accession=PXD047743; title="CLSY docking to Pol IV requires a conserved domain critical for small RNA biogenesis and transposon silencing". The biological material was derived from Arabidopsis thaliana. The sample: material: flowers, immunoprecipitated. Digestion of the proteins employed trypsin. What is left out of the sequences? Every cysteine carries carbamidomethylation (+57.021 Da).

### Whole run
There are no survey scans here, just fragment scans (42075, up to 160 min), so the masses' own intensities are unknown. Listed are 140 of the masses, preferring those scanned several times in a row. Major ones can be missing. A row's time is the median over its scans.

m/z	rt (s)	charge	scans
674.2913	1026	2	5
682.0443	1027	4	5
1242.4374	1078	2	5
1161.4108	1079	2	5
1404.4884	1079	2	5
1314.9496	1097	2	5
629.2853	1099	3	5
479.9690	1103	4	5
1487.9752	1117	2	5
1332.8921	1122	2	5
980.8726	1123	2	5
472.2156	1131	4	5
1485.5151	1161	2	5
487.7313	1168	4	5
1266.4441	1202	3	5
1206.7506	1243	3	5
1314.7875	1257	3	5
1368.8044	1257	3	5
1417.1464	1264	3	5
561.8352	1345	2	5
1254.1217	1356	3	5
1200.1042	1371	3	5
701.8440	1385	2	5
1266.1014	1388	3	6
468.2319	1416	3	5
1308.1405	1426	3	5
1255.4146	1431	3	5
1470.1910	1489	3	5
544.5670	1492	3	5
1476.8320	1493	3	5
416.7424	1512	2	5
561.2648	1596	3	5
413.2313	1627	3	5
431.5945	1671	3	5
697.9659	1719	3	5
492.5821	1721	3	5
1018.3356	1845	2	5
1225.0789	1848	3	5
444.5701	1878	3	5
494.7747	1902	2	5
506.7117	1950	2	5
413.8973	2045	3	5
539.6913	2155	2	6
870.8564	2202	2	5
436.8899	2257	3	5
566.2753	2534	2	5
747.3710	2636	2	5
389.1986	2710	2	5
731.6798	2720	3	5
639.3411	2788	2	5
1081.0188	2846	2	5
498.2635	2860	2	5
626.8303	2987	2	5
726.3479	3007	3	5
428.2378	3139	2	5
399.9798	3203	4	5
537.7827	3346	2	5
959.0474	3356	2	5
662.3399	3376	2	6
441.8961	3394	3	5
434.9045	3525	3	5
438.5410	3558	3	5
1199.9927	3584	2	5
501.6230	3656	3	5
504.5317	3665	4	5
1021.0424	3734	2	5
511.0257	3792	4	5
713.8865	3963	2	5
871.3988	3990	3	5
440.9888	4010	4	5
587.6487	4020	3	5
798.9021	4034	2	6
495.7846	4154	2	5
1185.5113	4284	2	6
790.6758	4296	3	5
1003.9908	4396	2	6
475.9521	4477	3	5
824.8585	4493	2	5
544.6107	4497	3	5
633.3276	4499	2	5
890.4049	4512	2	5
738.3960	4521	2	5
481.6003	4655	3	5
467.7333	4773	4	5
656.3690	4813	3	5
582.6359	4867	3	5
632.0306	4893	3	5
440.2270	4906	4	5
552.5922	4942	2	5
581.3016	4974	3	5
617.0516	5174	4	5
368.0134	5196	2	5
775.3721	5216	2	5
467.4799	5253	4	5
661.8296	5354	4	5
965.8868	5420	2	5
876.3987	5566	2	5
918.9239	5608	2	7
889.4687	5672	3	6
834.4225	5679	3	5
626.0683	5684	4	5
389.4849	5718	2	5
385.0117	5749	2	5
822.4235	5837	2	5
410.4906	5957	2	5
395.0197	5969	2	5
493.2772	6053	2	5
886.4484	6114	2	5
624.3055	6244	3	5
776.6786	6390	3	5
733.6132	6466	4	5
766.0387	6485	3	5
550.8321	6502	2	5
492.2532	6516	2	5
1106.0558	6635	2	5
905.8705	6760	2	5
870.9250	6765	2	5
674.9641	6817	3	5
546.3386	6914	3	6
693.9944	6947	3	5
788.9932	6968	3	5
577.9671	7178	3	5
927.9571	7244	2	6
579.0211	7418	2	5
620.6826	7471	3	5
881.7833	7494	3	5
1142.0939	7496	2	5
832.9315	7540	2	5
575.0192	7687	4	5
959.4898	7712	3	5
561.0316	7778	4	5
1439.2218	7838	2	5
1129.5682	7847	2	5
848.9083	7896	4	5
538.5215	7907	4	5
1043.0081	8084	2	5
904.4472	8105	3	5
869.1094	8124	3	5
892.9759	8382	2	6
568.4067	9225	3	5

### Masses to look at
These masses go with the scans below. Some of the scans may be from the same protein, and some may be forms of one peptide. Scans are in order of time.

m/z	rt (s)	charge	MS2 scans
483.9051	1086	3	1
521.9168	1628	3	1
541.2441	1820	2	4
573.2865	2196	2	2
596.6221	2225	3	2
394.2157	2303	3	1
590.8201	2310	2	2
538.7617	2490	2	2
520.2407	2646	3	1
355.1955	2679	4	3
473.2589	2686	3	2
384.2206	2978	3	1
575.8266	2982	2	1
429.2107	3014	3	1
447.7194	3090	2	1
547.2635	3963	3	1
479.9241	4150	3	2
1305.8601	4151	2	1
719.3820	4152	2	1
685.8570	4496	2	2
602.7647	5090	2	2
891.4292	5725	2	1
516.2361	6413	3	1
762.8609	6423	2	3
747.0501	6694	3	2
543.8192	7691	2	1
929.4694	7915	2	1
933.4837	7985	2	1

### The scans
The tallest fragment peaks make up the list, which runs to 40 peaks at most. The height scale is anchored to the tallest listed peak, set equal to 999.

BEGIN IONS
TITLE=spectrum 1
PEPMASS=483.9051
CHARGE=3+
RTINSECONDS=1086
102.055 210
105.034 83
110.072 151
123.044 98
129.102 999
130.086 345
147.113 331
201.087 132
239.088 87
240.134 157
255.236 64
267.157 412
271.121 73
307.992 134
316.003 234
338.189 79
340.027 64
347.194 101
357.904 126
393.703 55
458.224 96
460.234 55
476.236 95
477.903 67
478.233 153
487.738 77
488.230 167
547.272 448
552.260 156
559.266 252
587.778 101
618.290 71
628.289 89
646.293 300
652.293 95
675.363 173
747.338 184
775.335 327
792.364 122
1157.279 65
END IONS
Annotated peaks: 147.113 = y1 +K | 347.194 = y3 +AE | 476.236 = y4 +E | 547.272 = y5 +A | 675.363 = y6 +K | 338.189 = y6²⁺ | 488.230 = b4 | 559.266 = b5 +A | 646.293 = b6 +S | 775.335 = b7 +E | 487.738 = b9²⁺ +KA | 552.260 = b10²⁺ +E | 587.778 = b11²⁺ +A | 652.293 = b12²⁺ +E | 129.102 = y1-H2O | 130.086 = y1-NH3 | 458.224 = y4-H2O | 393.703 = y7-H2O²⁺ | 271.121 = b2-NH3 | 628.289 = b6-H2O | 460.234 = a4 | 477.903 = precursor-H2O³⁺ | 478.233 = precursor-NH3³⁺ | 201.087 = int(EA) | 102.055 = imm. E
Suggested sequence: MREAASEKAEAEK [confident, 99%]

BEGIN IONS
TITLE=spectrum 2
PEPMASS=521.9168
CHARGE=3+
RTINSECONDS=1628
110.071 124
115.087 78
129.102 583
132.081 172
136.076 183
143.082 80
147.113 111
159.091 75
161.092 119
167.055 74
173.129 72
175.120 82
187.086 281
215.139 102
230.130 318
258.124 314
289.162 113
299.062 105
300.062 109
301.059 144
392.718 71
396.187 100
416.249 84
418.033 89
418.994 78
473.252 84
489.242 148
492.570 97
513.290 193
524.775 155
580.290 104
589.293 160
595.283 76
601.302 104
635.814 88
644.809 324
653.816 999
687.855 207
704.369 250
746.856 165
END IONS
Annotated peaks: 175.120 = y1 +R | 289.162 = y2 +N | 489.242 = y4 +AE | 704.369 = y6 +SK | 524.775 = y9²⁺ +SEK | 589.293 = y10²⁺ +E | 653.816 = y11²⁺ +E | 746.856 = y12²⁺ +W | 258.124 = b2 +AW | 580.290 = y10-H2O²⁺ | 644.809 = y11-H2O²⁺ | 230.130 = a2 | 159.091 = imm. W
Suggested sequence: AWEESEKSKAENR [confident, 99%]

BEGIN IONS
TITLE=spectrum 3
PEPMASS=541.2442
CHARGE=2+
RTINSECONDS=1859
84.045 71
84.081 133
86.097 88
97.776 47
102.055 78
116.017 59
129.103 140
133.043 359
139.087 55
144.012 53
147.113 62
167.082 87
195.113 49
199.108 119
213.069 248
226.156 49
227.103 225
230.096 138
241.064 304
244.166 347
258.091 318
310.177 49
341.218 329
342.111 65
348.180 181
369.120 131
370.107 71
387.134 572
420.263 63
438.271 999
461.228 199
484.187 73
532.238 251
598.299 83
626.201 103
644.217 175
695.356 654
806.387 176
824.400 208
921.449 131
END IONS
Annotated peaks: 147.113 = y1 +K | 824.400 = y8 | 921.449 = y9 +P | 461.228 = y9²⁺ | 258.091 = b2 +CP | 129.103 = y1-H2O | 806.387 = y8-H2O | 133.043 = a1 | 230.096 = a2 | 532.238 = precursor-H2O²⁺ | 84.081 = imm. K-NH3
Suggested sequence: CPVDTSSTSK [possible, 60%]

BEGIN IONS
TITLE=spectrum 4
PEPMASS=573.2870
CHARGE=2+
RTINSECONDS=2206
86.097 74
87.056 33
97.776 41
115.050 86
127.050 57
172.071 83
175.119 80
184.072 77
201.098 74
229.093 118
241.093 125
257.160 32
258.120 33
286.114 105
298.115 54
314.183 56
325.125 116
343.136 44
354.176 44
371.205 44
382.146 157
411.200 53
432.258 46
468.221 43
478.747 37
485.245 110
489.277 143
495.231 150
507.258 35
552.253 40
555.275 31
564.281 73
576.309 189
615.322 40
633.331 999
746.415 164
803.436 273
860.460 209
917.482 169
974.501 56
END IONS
Annotated peaks: no assignments
Suggested sequence: no reliable match

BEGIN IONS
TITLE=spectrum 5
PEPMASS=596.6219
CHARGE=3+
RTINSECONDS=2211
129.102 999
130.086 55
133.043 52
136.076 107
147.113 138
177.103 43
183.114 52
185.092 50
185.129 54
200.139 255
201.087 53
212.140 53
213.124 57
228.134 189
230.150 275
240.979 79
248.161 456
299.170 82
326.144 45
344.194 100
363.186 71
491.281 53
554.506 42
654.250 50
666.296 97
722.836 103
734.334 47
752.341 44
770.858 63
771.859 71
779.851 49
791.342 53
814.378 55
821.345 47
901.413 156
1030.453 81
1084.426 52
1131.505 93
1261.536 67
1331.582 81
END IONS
Annotated peaks: 147.113 = y1 +K | 248.161 = y2 +T | 363.186 = y3 +D | 491.281 = y4 +K | 814.378 = y6 +CY | 901.413 = y7 +S | 1030.453 = y8 +E | 1131.505 = y9 +T | 1331.582 = y11 +AE | 666.296 = y11²⁺ | 722.836 = y12²⁺ +L | 779.851 = y13²⁺ +N | 230.150 = b2 +TK | 344.194 = b3 +N | 770.858 = b13²⁺ | 129.102 = y1-H2O | 130.086 = y1-NH3 | 212.140 = b2-H2O | 213.124 = b2-NH3 | 185.129 = int(LA) | 200.139 = int(NL-CO) | 201.087 = int(AE) | 228.134 = int(NL) | 299.170 = int(NLA) | 133.043 = imm. C(cam) | 136.076 = imm. Y
Suggested sequence: TKNLAETESCYKDTK [confident, 99%]

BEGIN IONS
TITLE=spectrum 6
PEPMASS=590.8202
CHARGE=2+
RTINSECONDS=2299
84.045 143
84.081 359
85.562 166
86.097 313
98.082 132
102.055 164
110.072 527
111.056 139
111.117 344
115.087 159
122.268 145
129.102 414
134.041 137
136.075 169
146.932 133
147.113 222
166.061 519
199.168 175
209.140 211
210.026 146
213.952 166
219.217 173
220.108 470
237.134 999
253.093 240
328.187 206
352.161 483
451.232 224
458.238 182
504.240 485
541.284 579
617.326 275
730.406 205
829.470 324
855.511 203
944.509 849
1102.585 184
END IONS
Annotated peaks: 147.113 = y1 +K | 504.240 = y5 | 617.326 = y6 +I | 730.406 = y7 +I | 829.470 = y8 +V | 944.509 = y9 +D | 541.284 = y10²⁺ +H | 237.134 = b2 +VH | 352.161 = b3 +D | 451.232 = b4 +V | 129.102 = y1-H2O | 209.140 = a2 | 253.093 = int(HD) | 328.187 = int(DVI) | 84.045 = imm. E-H2O | 84.081 = imm. K-NH3 | 86.097 = imm. L/I | 102.055 = imm. E | 110.072 = imm. H
Suggested sequence: VHDVIIGGNEK [confident, 99%]

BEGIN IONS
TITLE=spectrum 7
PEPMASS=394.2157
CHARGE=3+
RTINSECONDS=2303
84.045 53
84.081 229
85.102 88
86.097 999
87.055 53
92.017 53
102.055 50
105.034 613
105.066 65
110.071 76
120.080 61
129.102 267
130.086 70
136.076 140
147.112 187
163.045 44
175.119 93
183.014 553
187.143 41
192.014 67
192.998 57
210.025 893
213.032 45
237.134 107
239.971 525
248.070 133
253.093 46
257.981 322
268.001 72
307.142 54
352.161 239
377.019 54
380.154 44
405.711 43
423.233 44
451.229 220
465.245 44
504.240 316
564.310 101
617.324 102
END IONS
Same neutral mass as scan 6, at another charge and at about the same time. The peaks in common include scan 6's b2, b3, b4, y1, y5 and y6.
Annotated peaks: 147.112 = y1 +K | 504.240 = y5 | 617.324 = y6 +I | 237.134 = b2 +VH | 352.161 = b3 +D | 451.229 = b4 +V | 564.310 = b5 +I | 129.102 = y1-H2O | 130.086 = y1-NH3 | 423.233 = a4 | 465.245 = int(HDVI) | 84.045 = imm. E-H2O | 84.081 = imm. K-NH3 | 86.097 = imm. L/I | 87.055 = imm. N | 102.055 = imm. E | 110.071 = imm. H
Suggested sequence: VHDVIIGGNEK [confident, 99%]

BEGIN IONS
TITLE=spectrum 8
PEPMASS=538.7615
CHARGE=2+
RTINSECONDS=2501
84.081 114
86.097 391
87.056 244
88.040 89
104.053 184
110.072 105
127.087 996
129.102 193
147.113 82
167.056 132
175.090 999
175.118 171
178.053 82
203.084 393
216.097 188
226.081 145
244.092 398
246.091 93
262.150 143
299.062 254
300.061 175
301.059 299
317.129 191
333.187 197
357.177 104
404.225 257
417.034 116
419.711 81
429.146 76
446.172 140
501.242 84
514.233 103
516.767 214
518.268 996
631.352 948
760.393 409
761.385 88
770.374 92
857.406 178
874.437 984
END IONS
Annotated peaks: 175.118 = y1 +R | 262.150 = y2 +S | 333.187 = y3 +A | 404.225 = y4 +A | 518.268 = y5 +N | 631.352 = y6 +I | 760.393 = y7 +E | 874.437 = y8 +N | 203.084 = b2 +AM | 317.129 = b3 +N | 446.172 = b4 +E | 501.242 = y5-NH3 | 857.406 = y8-NH3 | 429.146 = b4-NH3 | 175.090 = a2 | 216.097 = int(NE-CO) | 226.081 = int(NE-H2O) | 244.092 = int(NE) | 246.091 = int(MN) | 357.177 = int(NEI) | 86.097 = imm. L/I | 87.056 = imm. N | 104.053 = imm. M
Suggested sequence: AMNEINAASR [confident, 99%]

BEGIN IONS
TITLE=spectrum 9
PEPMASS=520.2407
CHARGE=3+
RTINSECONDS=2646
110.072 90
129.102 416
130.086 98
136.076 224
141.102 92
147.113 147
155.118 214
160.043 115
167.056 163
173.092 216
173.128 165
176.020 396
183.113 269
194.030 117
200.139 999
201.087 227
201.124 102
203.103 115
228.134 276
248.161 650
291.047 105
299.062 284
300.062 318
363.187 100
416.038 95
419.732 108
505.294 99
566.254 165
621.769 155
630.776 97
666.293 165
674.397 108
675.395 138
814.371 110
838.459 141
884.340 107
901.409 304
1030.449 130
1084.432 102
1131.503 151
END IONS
Against scan 5, the neutral mass is about 229.14 Da lighter. Shared peaks include scan 5's y1, y2, y3, y6, y7, y8, y9 and y11²⁺.
Annotated peaks: 147.113 = y1 +K | 248.161 = y2 +T | 363.187 = y3 +D | 814.371 = y6 +CYK | 901.409 = y7 +S | 1030.449 = y8 +E | 1131.503 = y9 +T | 566.254 = y9²⁺ | 630.776 = y10²⁺ +E | 666.293 = y11²⁺ +A | 228.134 = b2 +NL | 129.102 = y1-H2O | 130.086 = y1-NH3 | 173.092 = y3-H2O²⁺ | 621.769 = y10-H2O²⁺ | 200.139 = a2 | 201.087 = int(AE) | 136.076 = imm. Y
Suggested sequence: NLAETESCYKDTK [confident, 99%]

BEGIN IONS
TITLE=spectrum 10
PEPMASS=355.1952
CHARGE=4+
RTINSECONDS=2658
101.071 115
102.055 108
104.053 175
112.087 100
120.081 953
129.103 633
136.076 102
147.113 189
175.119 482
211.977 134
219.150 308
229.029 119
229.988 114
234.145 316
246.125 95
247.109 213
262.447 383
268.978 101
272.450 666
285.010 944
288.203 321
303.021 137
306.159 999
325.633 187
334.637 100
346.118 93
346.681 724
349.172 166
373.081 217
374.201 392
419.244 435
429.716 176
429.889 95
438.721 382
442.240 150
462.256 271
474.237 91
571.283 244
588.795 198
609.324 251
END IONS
Annotated peaks: 175.119 = y1 +R | 306.159 = y2 +M | 374.201 = y6²⁺ | 438.721 = y7²⁺ +E | 474.237 = y8²⁺ +A | 588.795 = y10²⁺ +QT | 429.716 = y7-H2O²⁺ | 442.240 = int(GLRD) | 101.071 = imm. Q | 102.055 = imm. E | 104.053 = imm. M | 112.087 = imm. R-NH3
Suggested sequence: IKQTAEGLRDMR [confident, 99%]

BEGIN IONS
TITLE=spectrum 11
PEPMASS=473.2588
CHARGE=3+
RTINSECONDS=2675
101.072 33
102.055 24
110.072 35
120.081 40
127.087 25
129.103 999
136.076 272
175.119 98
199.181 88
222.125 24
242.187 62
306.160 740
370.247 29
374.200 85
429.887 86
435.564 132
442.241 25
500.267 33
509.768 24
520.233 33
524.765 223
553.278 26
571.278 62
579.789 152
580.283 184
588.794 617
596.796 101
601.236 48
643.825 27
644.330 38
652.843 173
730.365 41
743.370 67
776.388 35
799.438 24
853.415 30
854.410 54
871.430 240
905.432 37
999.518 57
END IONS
Same neutral mass as scan 10, in a different charge state and at about the same time. The peaks in common include scan 10's y1, y2, y6²⁺ and y10²⁺.
Annotated peaks: 175.119 = y1 +R | 306.160 = y2 +M | 374.200 = y6²⁺ | 524.765 = y9²⁺ +TAE | 588.794 = y10²⁺ +Q | 652.843 = y11²⁺ +K | 435.564 = y11³⁺ | 242.187 = b2 +IK | 370.247 = b3 +Q | 730.365 = y6-NH3 | 579.789 = y10-H2O²⁺ | 580.283 = y10-NH3²⁺ | 644.330 = y11-NH3²⁺ | 442.241 = int(GLRD) | 101.072 = imm. Q | 102.055 = imm. E
Suggested sequence: IKQTAEGLRDMR [confident, 99%]

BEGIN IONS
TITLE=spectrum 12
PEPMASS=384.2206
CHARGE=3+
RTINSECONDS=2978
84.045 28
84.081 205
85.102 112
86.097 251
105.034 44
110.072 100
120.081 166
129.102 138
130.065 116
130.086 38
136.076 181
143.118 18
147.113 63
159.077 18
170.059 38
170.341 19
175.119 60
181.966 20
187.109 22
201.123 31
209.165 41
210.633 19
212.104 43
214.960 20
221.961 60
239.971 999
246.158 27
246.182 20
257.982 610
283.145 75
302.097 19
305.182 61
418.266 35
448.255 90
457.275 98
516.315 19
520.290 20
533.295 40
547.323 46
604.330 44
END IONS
Annotated peaks: 147.113 = y1 +K | 305.182 = y3 +GT | 418.266 = y4 +I | 533.295 = y5 +D | 604.330 = y6 +A | 448.255 = b4 | 547.323 = b5 +V | 129.102 = y1-H2O | 130.086 = y1-NH3 | 201.123 = y4-NH3²⁺ | 84.081 = imm. K-NH3 | 86.097 = imm. L/I | 136.076 = imm. Y
Suggested sequence: KGVYVADIGTK [confident, 99%]

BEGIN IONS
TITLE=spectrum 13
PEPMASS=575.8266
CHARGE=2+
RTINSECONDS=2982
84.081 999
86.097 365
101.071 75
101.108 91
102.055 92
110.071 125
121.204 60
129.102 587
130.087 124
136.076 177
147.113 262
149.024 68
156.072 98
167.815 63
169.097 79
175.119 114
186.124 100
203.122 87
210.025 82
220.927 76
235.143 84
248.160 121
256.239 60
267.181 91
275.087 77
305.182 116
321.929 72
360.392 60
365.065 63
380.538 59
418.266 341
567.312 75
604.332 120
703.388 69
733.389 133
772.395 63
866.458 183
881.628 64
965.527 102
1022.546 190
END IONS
Same neutral mass as scan 12, at another charge and at about the same time. Recurring here: that scan's y1, y3, y4 and y6.
Annotated peaks: 147.113 = y1 +K | 248.160 = y2 +T | 305.182 = y3 +G | 418.266 = y4 +I | 604.332 = y6 +AD | 703.388 = y7 +V | 866.458 = y8 +Y | 965.527 = y9 +V | 1022.546 = y10 +G | 186.124 = b2 +KG | 733.389 = b7 | 129.102 = y1-H2O | 130.087 = y1-NH3 | 169.097 = b2-NH3 | 267.181 = b3-H2O | 101.108 = a1 | 567.312 = precursor-NH3²⁺ | 84.081 = imm. K-NH3 | 86.097 = imm. L/I | 136.076 = imm. Y
Suggested sequence: KGVYVADIGTK [confident, 99%]

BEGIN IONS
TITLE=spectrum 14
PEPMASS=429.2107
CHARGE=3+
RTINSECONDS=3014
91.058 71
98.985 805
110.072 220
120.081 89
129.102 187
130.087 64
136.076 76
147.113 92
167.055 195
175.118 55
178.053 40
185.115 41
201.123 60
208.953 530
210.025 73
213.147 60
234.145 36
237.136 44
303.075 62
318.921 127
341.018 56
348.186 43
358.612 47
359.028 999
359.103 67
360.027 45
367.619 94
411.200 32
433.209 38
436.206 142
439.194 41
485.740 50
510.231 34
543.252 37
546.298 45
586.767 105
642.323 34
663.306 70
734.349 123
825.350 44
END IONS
Annotated peaks: 147.113 = y1 +K | 234.145 = y2 +S | 348.186 = y3 +N | 663.306 = y5 +WE | 734.349 = y6 +A | 436.206 = y7²⁺ +H | 485.740 = y8²⁺ +V | 543.252 = y9²⁺ +D | 586.767 = y10²⁺ +S | 201.123 = b2 +IS | 129.102 = y1-H2O | 130.087 = y1-NH3 | 439.194 = int(SDVH) | 110.072 = imm. H
Suggested sequence: ISDVHAWENSK [confident, 99%]

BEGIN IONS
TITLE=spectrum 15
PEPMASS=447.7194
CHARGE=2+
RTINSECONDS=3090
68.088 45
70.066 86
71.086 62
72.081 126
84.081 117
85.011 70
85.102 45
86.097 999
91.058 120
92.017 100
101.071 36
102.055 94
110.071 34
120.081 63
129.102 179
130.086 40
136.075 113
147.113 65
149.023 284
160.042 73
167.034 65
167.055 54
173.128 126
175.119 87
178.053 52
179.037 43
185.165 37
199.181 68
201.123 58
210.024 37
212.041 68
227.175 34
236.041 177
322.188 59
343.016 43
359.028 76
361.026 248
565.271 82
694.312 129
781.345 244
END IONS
Annotated peaks: 175.119 = y1 +R | 322.188 = y2 +F | 565.271 = y4 +NE | 694.312 = y5 +E | 781.345 = y6 +S | 201.123 = b2 +LS | 173.128 = a2 | 86.097 = imm. L/I | 102.055 = imm. E | 120.081 = imm. F
Suggested sequence: LSENEFR [confident, 99%]

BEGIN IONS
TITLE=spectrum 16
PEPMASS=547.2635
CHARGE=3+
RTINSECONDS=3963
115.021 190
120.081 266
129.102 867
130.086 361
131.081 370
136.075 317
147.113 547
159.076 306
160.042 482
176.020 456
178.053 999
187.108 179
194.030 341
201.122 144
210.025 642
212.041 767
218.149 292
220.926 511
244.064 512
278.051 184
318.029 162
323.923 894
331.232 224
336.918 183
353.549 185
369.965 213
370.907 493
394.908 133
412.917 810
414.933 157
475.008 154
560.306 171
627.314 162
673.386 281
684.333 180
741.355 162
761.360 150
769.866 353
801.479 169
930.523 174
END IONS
Annotated peaks: 147.113 = y1 +K | 218.149 = y2 +A | 331.232 = y3 +L | 560.306 = y5 +ND | 673.386 = y6 +L | 801.479 = y7 +K | 930.523 = y8 +E | 627.314 = y10²⁺ +CY | 684.333 = y11²⁺ +N | 741.355 = y12²⁺ +N | 769.866 = y13²⁺ +G | 159.076 = b2 +TG | 129.102 = y1-H2O | 130.086 = y1-NH3 | 201.122 = y2-NH3 | 761.360 = y13-NH3²⁺ | 131.081 = a2 | 136.075 = imm. Y
Suggested sequence: TGNNCYEKLNDLAK [confident, 99%]

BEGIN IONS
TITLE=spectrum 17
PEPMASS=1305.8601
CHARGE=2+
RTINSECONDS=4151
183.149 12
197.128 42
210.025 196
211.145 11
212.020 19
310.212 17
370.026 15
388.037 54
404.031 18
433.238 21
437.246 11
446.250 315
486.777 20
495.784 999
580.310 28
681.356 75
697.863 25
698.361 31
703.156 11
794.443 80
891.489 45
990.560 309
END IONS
Annotated peaks: no assignments
Suggested sequence: no confident match

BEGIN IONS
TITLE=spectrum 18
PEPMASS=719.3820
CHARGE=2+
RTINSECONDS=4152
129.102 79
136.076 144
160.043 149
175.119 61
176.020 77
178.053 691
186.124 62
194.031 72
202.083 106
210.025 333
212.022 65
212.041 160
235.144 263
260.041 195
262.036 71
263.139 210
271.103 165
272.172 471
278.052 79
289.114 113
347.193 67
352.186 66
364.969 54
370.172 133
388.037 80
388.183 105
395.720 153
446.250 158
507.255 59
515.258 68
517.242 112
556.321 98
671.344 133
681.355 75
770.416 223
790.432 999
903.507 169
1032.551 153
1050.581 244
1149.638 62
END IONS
Annotated peaks: 175.119 = y1 +R | 556.321 = y6 | 347.193 = y7²⁺ +H | 790.432 = y8 +P | 395.720 = y8²⁺ | 903.507 = y9 +I | 1050.581 = y10 +F | 202.083 = b2 +SN | 289.114 = b3 +S | 388.183 = b4 +V | 271.103 = b3-H2O | 370.172 = b4-H2O | 517.242 = b5-H2O
Suggested sequence: SNSVFIPHGPGAVR [confident, 99%]

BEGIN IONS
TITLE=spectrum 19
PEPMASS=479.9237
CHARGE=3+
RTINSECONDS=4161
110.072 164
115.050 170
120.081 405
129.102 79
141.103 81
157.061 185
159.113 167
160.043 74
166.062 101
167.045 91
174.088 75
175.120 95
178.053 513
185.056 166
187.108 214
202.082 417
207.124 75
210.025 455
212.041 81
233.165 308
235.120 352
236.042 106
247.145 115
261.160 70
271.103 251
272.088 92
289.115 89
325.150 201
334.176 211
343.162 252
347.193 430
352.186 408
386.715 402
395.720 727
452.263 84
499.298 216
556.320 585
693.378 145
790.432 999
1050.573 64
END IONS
Same neutral mass as scan 18, at another charge and at about the same time. Recurring here: that scan's b2, b3, y1, y6, y7²⁺, y8 and y8²⁺.
Annotated peaks: 175.120 = y1 +R | 499.298 = y5 | 556.320 = y6 +G | 693.378 = y7 +H | 347.193 = y7²⁺ | 790.432 = y8 +P | 395.720 = y8²⁺ | 452.263 = y9²⁺ +I | 202.082 = b2 +SN | 289.115 = b3 +S | 185.056 = b2-NH3 | 271.103 = b3-H2O | 272.088 = b3-NH3 | 174.088 = a2 | 159.113 = int(SV-CO) | 187.108 = int(SV) | 207.124 = int(PH-CO) | 233.165 = int(FI-CO) | 235.120 = int(PH) | 247.145 = int(VF) | 261.160 = int(FI) | 334.176 = int(SVF) | 110.072 = imm. H | 120.081 = imm. F
Suggested sequence: SNSVFIPHGPGAVR [confident, 99%]

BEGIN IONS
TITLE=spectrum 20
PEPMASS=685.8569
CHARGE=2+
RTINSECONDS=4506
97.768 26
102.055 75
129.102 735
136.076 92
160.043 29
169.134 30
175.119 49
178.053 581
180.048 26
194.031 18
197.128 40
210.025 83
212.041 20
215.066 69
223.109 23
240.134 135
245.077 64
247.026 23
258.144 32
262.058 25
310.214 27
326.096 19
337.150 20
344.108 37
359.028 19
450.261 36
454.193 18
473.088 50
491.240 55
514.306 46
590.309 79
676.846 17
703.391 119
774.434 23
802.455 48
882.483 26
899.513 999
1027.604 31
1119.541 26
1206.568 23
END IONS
Annotated peaks: 175.119 = y1 +R | 491.240 = y4 +MAN | 590.309 = y5 +V | 703.391 = y6 +I | 802.455 = y7 +V | 899.513 = y8 +P | 450.261 = y8²⁺ | 1027.604 = y9 +K | 514.306 = y9²⁺ | 215.066 = b2 +(ac)-GD | 344.108 = b3 +E | 882.483 = y8-NH3 | 326.096 = b3-H2O | 454.193 = b4-H2O | 676.846 = precursor-H2O²⁺ | 169.134 = int(PV-CO) | 197.128 = int(PV) | 240.134 = int(EK-H2O) | 245.077 = int(DE) | 258.144 = int(EK) | 310.214 = int(PVI) | 102.055 = imm. E
Suggested sequence: (ac)-GDEKPVIVMANR [confident, 99%]

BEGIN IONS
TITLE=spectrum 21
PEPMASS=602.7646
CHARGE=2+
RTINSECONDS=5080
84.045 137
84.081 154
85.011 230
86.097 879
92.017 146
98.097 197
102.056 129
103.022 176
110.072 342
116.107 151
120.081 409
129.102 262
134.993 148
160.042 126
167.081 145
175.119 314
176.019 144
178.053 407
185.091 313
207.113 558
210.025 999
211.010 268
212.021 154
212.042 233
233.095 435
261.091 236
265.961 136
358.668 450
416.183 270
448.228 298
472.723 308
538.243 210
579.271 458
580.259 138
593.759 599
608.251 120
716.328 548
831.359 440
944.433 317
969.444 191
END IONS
Annotated peaks: 175.119 = y1 +R | 448.228 = y3 +SW | 579.271 = y4 +M | 716.328 = y5 +H | 358.668 = y5²⁺ | 831.359 = y6 +D | 416.183 = y6²⁺ | 944.433 = y7 +L | 472.723 = y7²⁺ | 538.243 = y8²⁺ +M | 261.091 = b2 +EM | 608.251 = b5-H2O | 102.056 = a1 | 233.095 = a2 | 593.759 = precursor-H2O²⁺ | 84.045 = imm. E-H2O | 86.097 = imm. L/I | 110.072 = imm. H
Suggested sequence: EMLDHMSWR [confident, 99%]

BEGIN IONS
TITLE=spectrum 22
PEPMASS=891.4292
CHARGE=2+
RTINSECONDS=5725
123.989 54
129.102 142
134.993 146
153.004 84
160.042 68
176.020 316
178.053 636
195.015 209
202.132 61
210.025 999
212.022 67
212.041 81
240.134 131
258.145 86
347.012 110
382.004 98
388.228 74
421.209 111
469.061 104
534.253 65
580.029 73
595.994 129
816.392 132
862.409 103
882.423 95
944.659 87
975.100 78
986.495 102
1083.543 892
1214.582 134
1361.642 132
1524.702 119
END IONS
Annotated peaks: 388.228 = y4 | 816.392 = y8 | 986.495 = y10 +GL | 1083.543 = y11 +P | 1214.582 = y12 +M | 1361.642 = y13 +F | 1524.702 = y14 +Y | 258.145 = b2 +EK | 421.209 = b3 +Y | 240.134 = b2-H2O | 882.423 = precursor-H2O²⁺
Suggested sequence: EKYFMPGLSPEDAAAR [probable, 90%]

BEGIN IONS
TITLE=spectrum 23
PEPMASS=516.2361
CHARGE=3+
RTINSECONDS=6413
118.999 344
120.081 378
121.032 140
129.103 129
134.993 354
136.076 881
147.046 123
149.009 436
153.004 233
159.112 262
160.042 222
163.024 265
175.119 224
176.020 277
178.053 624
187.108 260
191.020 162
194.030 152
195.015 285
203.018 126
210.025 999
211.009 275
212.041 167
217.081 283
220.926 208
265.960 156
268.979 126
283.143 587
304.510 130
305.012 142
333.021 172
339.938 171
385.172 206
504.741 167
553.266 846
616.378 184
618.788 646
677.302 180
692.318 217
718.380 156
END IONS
Annotated peaks: 175.119 = y1 +R | 504.741 = y10²⁺ | 553.266 = y11²⁺ +P | 618.788 = y12²⁺ +M | 692.318 = y13²⁺ +F | 283.143 = a2 | 120.081 = imm. F | 136.076 = imm. Y
Suggested sequence: YFMPGLSPEDAAAR with a sodium ion in place of a proton (+21.982 Da) (unlocalised) [unlikely, 35%]

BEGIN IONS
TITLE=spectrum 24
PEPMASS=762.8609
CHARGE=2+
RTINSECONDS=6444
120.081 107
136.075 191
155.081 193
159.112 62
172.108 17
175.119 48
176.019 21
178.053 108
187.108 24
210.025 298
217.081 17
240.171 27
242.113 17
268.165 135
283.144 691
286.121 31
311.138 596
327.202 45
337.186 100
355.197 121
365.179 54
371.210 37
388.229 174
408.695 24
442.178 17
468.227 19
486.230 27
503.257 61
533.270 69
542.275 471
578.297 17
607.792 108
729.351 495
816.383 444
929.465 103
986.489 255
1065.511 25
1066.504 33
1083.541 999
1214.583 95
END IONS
Against scan 22, this peptide measures about 257.14 Da lighter. Shared peaks include scan 22's y4, y8, y10, y11 and y12.
Annotated peaks: 175.119 = y1 +R | 388.229 = y4 +AAA | 503.257 = y5 +D | 729.351 = y7 +PE | 365.179 = y7²⁺ | 816.383 = y8 +S | 408.695 = y8²⁺ | 929.465 = y9 +L | 986.489 = y10 +G | 1083.541 = y11 +P | 542.275 = y11²⁺ | 1214.583 = y12 +M | 607.792 = y12²⁺ | 311.138 = b2 +YF | 442.178 = b3 +M | 486.230 = y5-NH3 | 533.270 = y11-H2O²⁺ | 283.144 = a2 | 155.081 = int(PG) | 268.165 = int(PGL) | 286.121 = int(MPG) | 355.197 = int(PGLS) | 120.081 = imm. F | 136.075 = imm. Y
Suggested sequence: YFMPGLSPEDAAAR [confident, 99%]

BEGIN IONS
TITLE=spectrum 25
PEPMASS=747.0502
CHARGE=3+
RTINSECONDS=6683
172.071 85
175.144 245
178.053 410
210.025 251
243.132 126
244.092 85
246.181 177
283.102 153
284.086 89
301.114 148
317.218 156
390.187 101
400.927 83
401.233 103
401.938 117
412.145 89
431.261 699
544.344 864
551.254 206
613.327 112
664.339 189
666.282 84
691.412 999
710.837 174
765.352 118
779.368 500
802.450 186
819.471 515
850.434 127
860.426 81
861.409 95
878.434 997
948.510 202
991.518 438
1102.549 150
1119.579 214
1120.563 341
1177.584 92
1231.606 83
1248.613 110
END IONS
Annotated peaks: 819.471 = y7 | 666.282 = b6 | 1177.584 = b11 | 710.837 = b14²⁺ +DAG | 802.450 = y7-NH3 | 401.233 = y7-H2O²⁺
Suggested sequence: DVEHNAADVIIDAGGTWKVTK [possible, 50%]

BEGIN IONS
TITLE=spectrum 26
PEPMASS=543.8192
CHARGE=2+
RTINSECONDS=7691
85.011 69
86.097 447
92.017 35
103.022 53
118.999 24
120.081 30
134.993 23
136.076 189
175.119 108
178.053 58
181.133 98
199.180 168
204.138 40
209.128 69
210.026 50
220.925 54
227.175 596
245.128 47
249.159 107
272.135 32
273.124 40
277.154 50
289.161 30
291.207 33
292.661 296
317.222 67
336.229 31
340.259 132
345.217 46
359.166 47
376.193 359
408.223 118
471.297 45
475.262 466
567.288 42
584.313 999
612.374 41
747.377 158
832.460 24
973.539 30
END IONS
Annotated peaks: no assignments
Suggested sequence: unidentified

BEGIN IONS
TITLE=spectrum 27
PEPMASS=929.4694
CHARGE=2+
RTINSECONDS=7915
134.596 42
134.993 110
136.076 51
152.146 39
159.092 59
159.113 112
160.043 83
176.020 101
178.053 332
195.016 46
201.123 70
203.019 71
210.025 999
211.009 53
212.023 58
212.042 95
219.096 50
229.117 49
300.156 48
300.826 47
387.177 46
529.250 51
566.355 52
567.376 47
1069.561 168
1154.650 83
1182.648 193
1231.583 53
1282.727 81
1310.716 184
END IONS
Annotated peaks: 219.096 = y2 +AE | 229.117 = b2 +DI | 300.156 = b3 +A | 1069.561 = b10 | 1182.648 = b11 +L | 1310.716 = b12 +Q | 201.123 = a2 | 1154.650 = a11
Suggested sequence: DIASQIRDGLLQGNSAAE [probable, 90%]

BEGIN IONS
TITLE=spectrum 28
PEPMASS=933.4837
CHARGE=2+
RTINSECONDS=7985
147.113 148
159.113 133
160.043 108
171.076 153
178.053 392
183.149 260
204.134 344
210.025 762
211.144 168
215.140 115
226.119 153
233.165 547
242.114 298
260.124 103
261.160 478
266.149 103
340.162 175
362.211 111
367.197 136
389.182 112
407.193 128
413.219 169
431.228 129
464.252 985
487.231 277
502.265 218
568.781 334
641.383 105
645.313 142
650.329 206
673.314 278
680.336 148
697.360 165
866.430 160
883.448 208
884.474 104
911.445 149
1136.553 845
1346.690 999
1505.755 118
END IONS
Annotated peaks: 147.113 = y1 +K | 204.134 = y2 +G | 367.197 = y3 +Y | 464.252 = y4 +P | 650.329 = y5 +W | 911.445 = y7 +NF | 1136.553 = y9 +PQ | 568.781 = y9²⁺ | 1346.690 = y11 +PL | 261.160 = b2 +FL | 362.211 = b3 +T | 431.228 = b4-H2O | 502.265 = b5-H2O | 233.165 = a2 | 183.149 = int(PL-CO) | 211.144 = int(PL) | 215.140 = int(LT) | 226.119 = int(PQ) | 242.114 = int(TSA-H2O) | 260.124 = int(TSA) | 340.162 = int(PQN) | 487.231 = int(PQNF) | 673.314 = int(PQNFW)
Suggested sequence: FLTSAPLPQNFWPYGK [confident, 99%]

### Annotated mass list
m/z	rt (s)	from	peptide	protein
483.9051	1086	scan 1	MREAASEKAEAEK	HIR2
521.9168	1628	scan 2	AWEESEKSKAENR	DBP
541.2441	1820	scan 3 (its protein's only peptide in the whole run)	CPVDTSSTSK (uncertain)	DVL18, if the peptide is right (rests on one peptide)
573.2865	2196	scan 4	unknown	-
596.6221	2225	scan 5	TKNLAETESCYKDTK	PNSL3
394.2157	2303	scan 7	VHDVIIGGNEK	F9F8.12
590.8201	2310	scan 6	VHDVIIGGNEK	F9F8.12
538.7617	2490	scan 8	AMNEINAASR	HIR2
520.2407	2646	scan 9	NLAETESCYKDTK	PNSL3
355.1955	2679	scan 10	IKQTAEGLRDMR	PNSL2
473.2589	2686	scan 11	IKQTAEGLRDMR	PNSL2
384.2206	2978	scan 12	KGVYVADIGTK	PNSL3
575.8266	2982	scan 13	KGVYVADIGTK	PNSL3
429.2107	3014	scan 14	ISDVHAWENSK	DBP
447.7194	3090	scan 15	LSENEFR	F9F8.12
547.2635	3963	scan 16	TGNNCYEKLNDLAK	At1g54020
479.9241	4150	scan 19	SNSVFIPHGPGAVR	HIR2
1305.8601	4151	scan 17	unknown	-
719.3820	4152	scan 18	SNSVFIPHGPGAVR	HIR2
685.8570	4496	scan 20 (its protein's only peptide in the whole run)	(ac)-GDEKPVIVMANR	COV1 (rests on one peptide)
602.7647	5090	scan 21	EMLDHMSWR	PNSL2
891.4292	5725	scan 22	EKYFMPGLSPEDAAAR	PNSL2
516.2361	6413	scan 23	YFMPGLSPEDAAAR and a sodium ion in place of a proton (+21.982 Da), position not fixed by the fragments (only a guess)	PNSL2, if the peptide is right
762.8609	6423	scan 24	YFMPGLSPEDAAAR	PNSL2
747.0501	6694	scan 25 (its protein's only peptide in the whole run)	DVEHNAADVIIDAGGTWKVTK (only a guess)	PIAL2, if the peptide is right (rests on one peptide)
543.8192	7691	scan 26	unknown	-
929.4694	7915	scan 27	DIASQIRDGLLQGNSAAE	HIR2
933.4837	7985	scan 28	FLTSAPLPQNFWPYGK	At1g54020

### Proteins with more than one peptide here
- Scans 1, 8, 18, 19 and 27: 4 peptides of Hypersensitive-induced response protein 2 (HIR2, Q9CAR7). These scans cover residues 160-182 and 255-286 of its 286 residues.
- Scans 2 and 14: 2 peptides of Remorin (DBP, O80837). These scans cover residues 87-99 and 104-114 of its 190 residues.
- Scans 5, 9, 12 and 13: 3 peptides of Photosynthetic NDH subunit of lumenal location 3, chloroplastic (PNSL3, Q9SGH4). These scans cover residues 107-117 and 195-209 of its 220 residues.
- Scans 6, 7 and 15: 2 peptides of Outer membrane OMP85 family protein (F9F8.12, Q9SRL6). These scans cover residues 79-89 and 458-464 of its 520 residues.
- Scans 10, 11, 21, 22 and 24: 4 peptides of Photosynthetic NDH subunit of lumenal location 2, chloroplastic (PNSL2, Q9XI73). These scans cover residues 77-113 of its 190 residues. Scan 23 may belong here too.
- Scans 16 and 28: 2 peptides of GDSL esterase/lipase At1g54020 (At1g54020, Q9C5N8). These scans cover residues 49-64 and 220-233 of its 372 residues.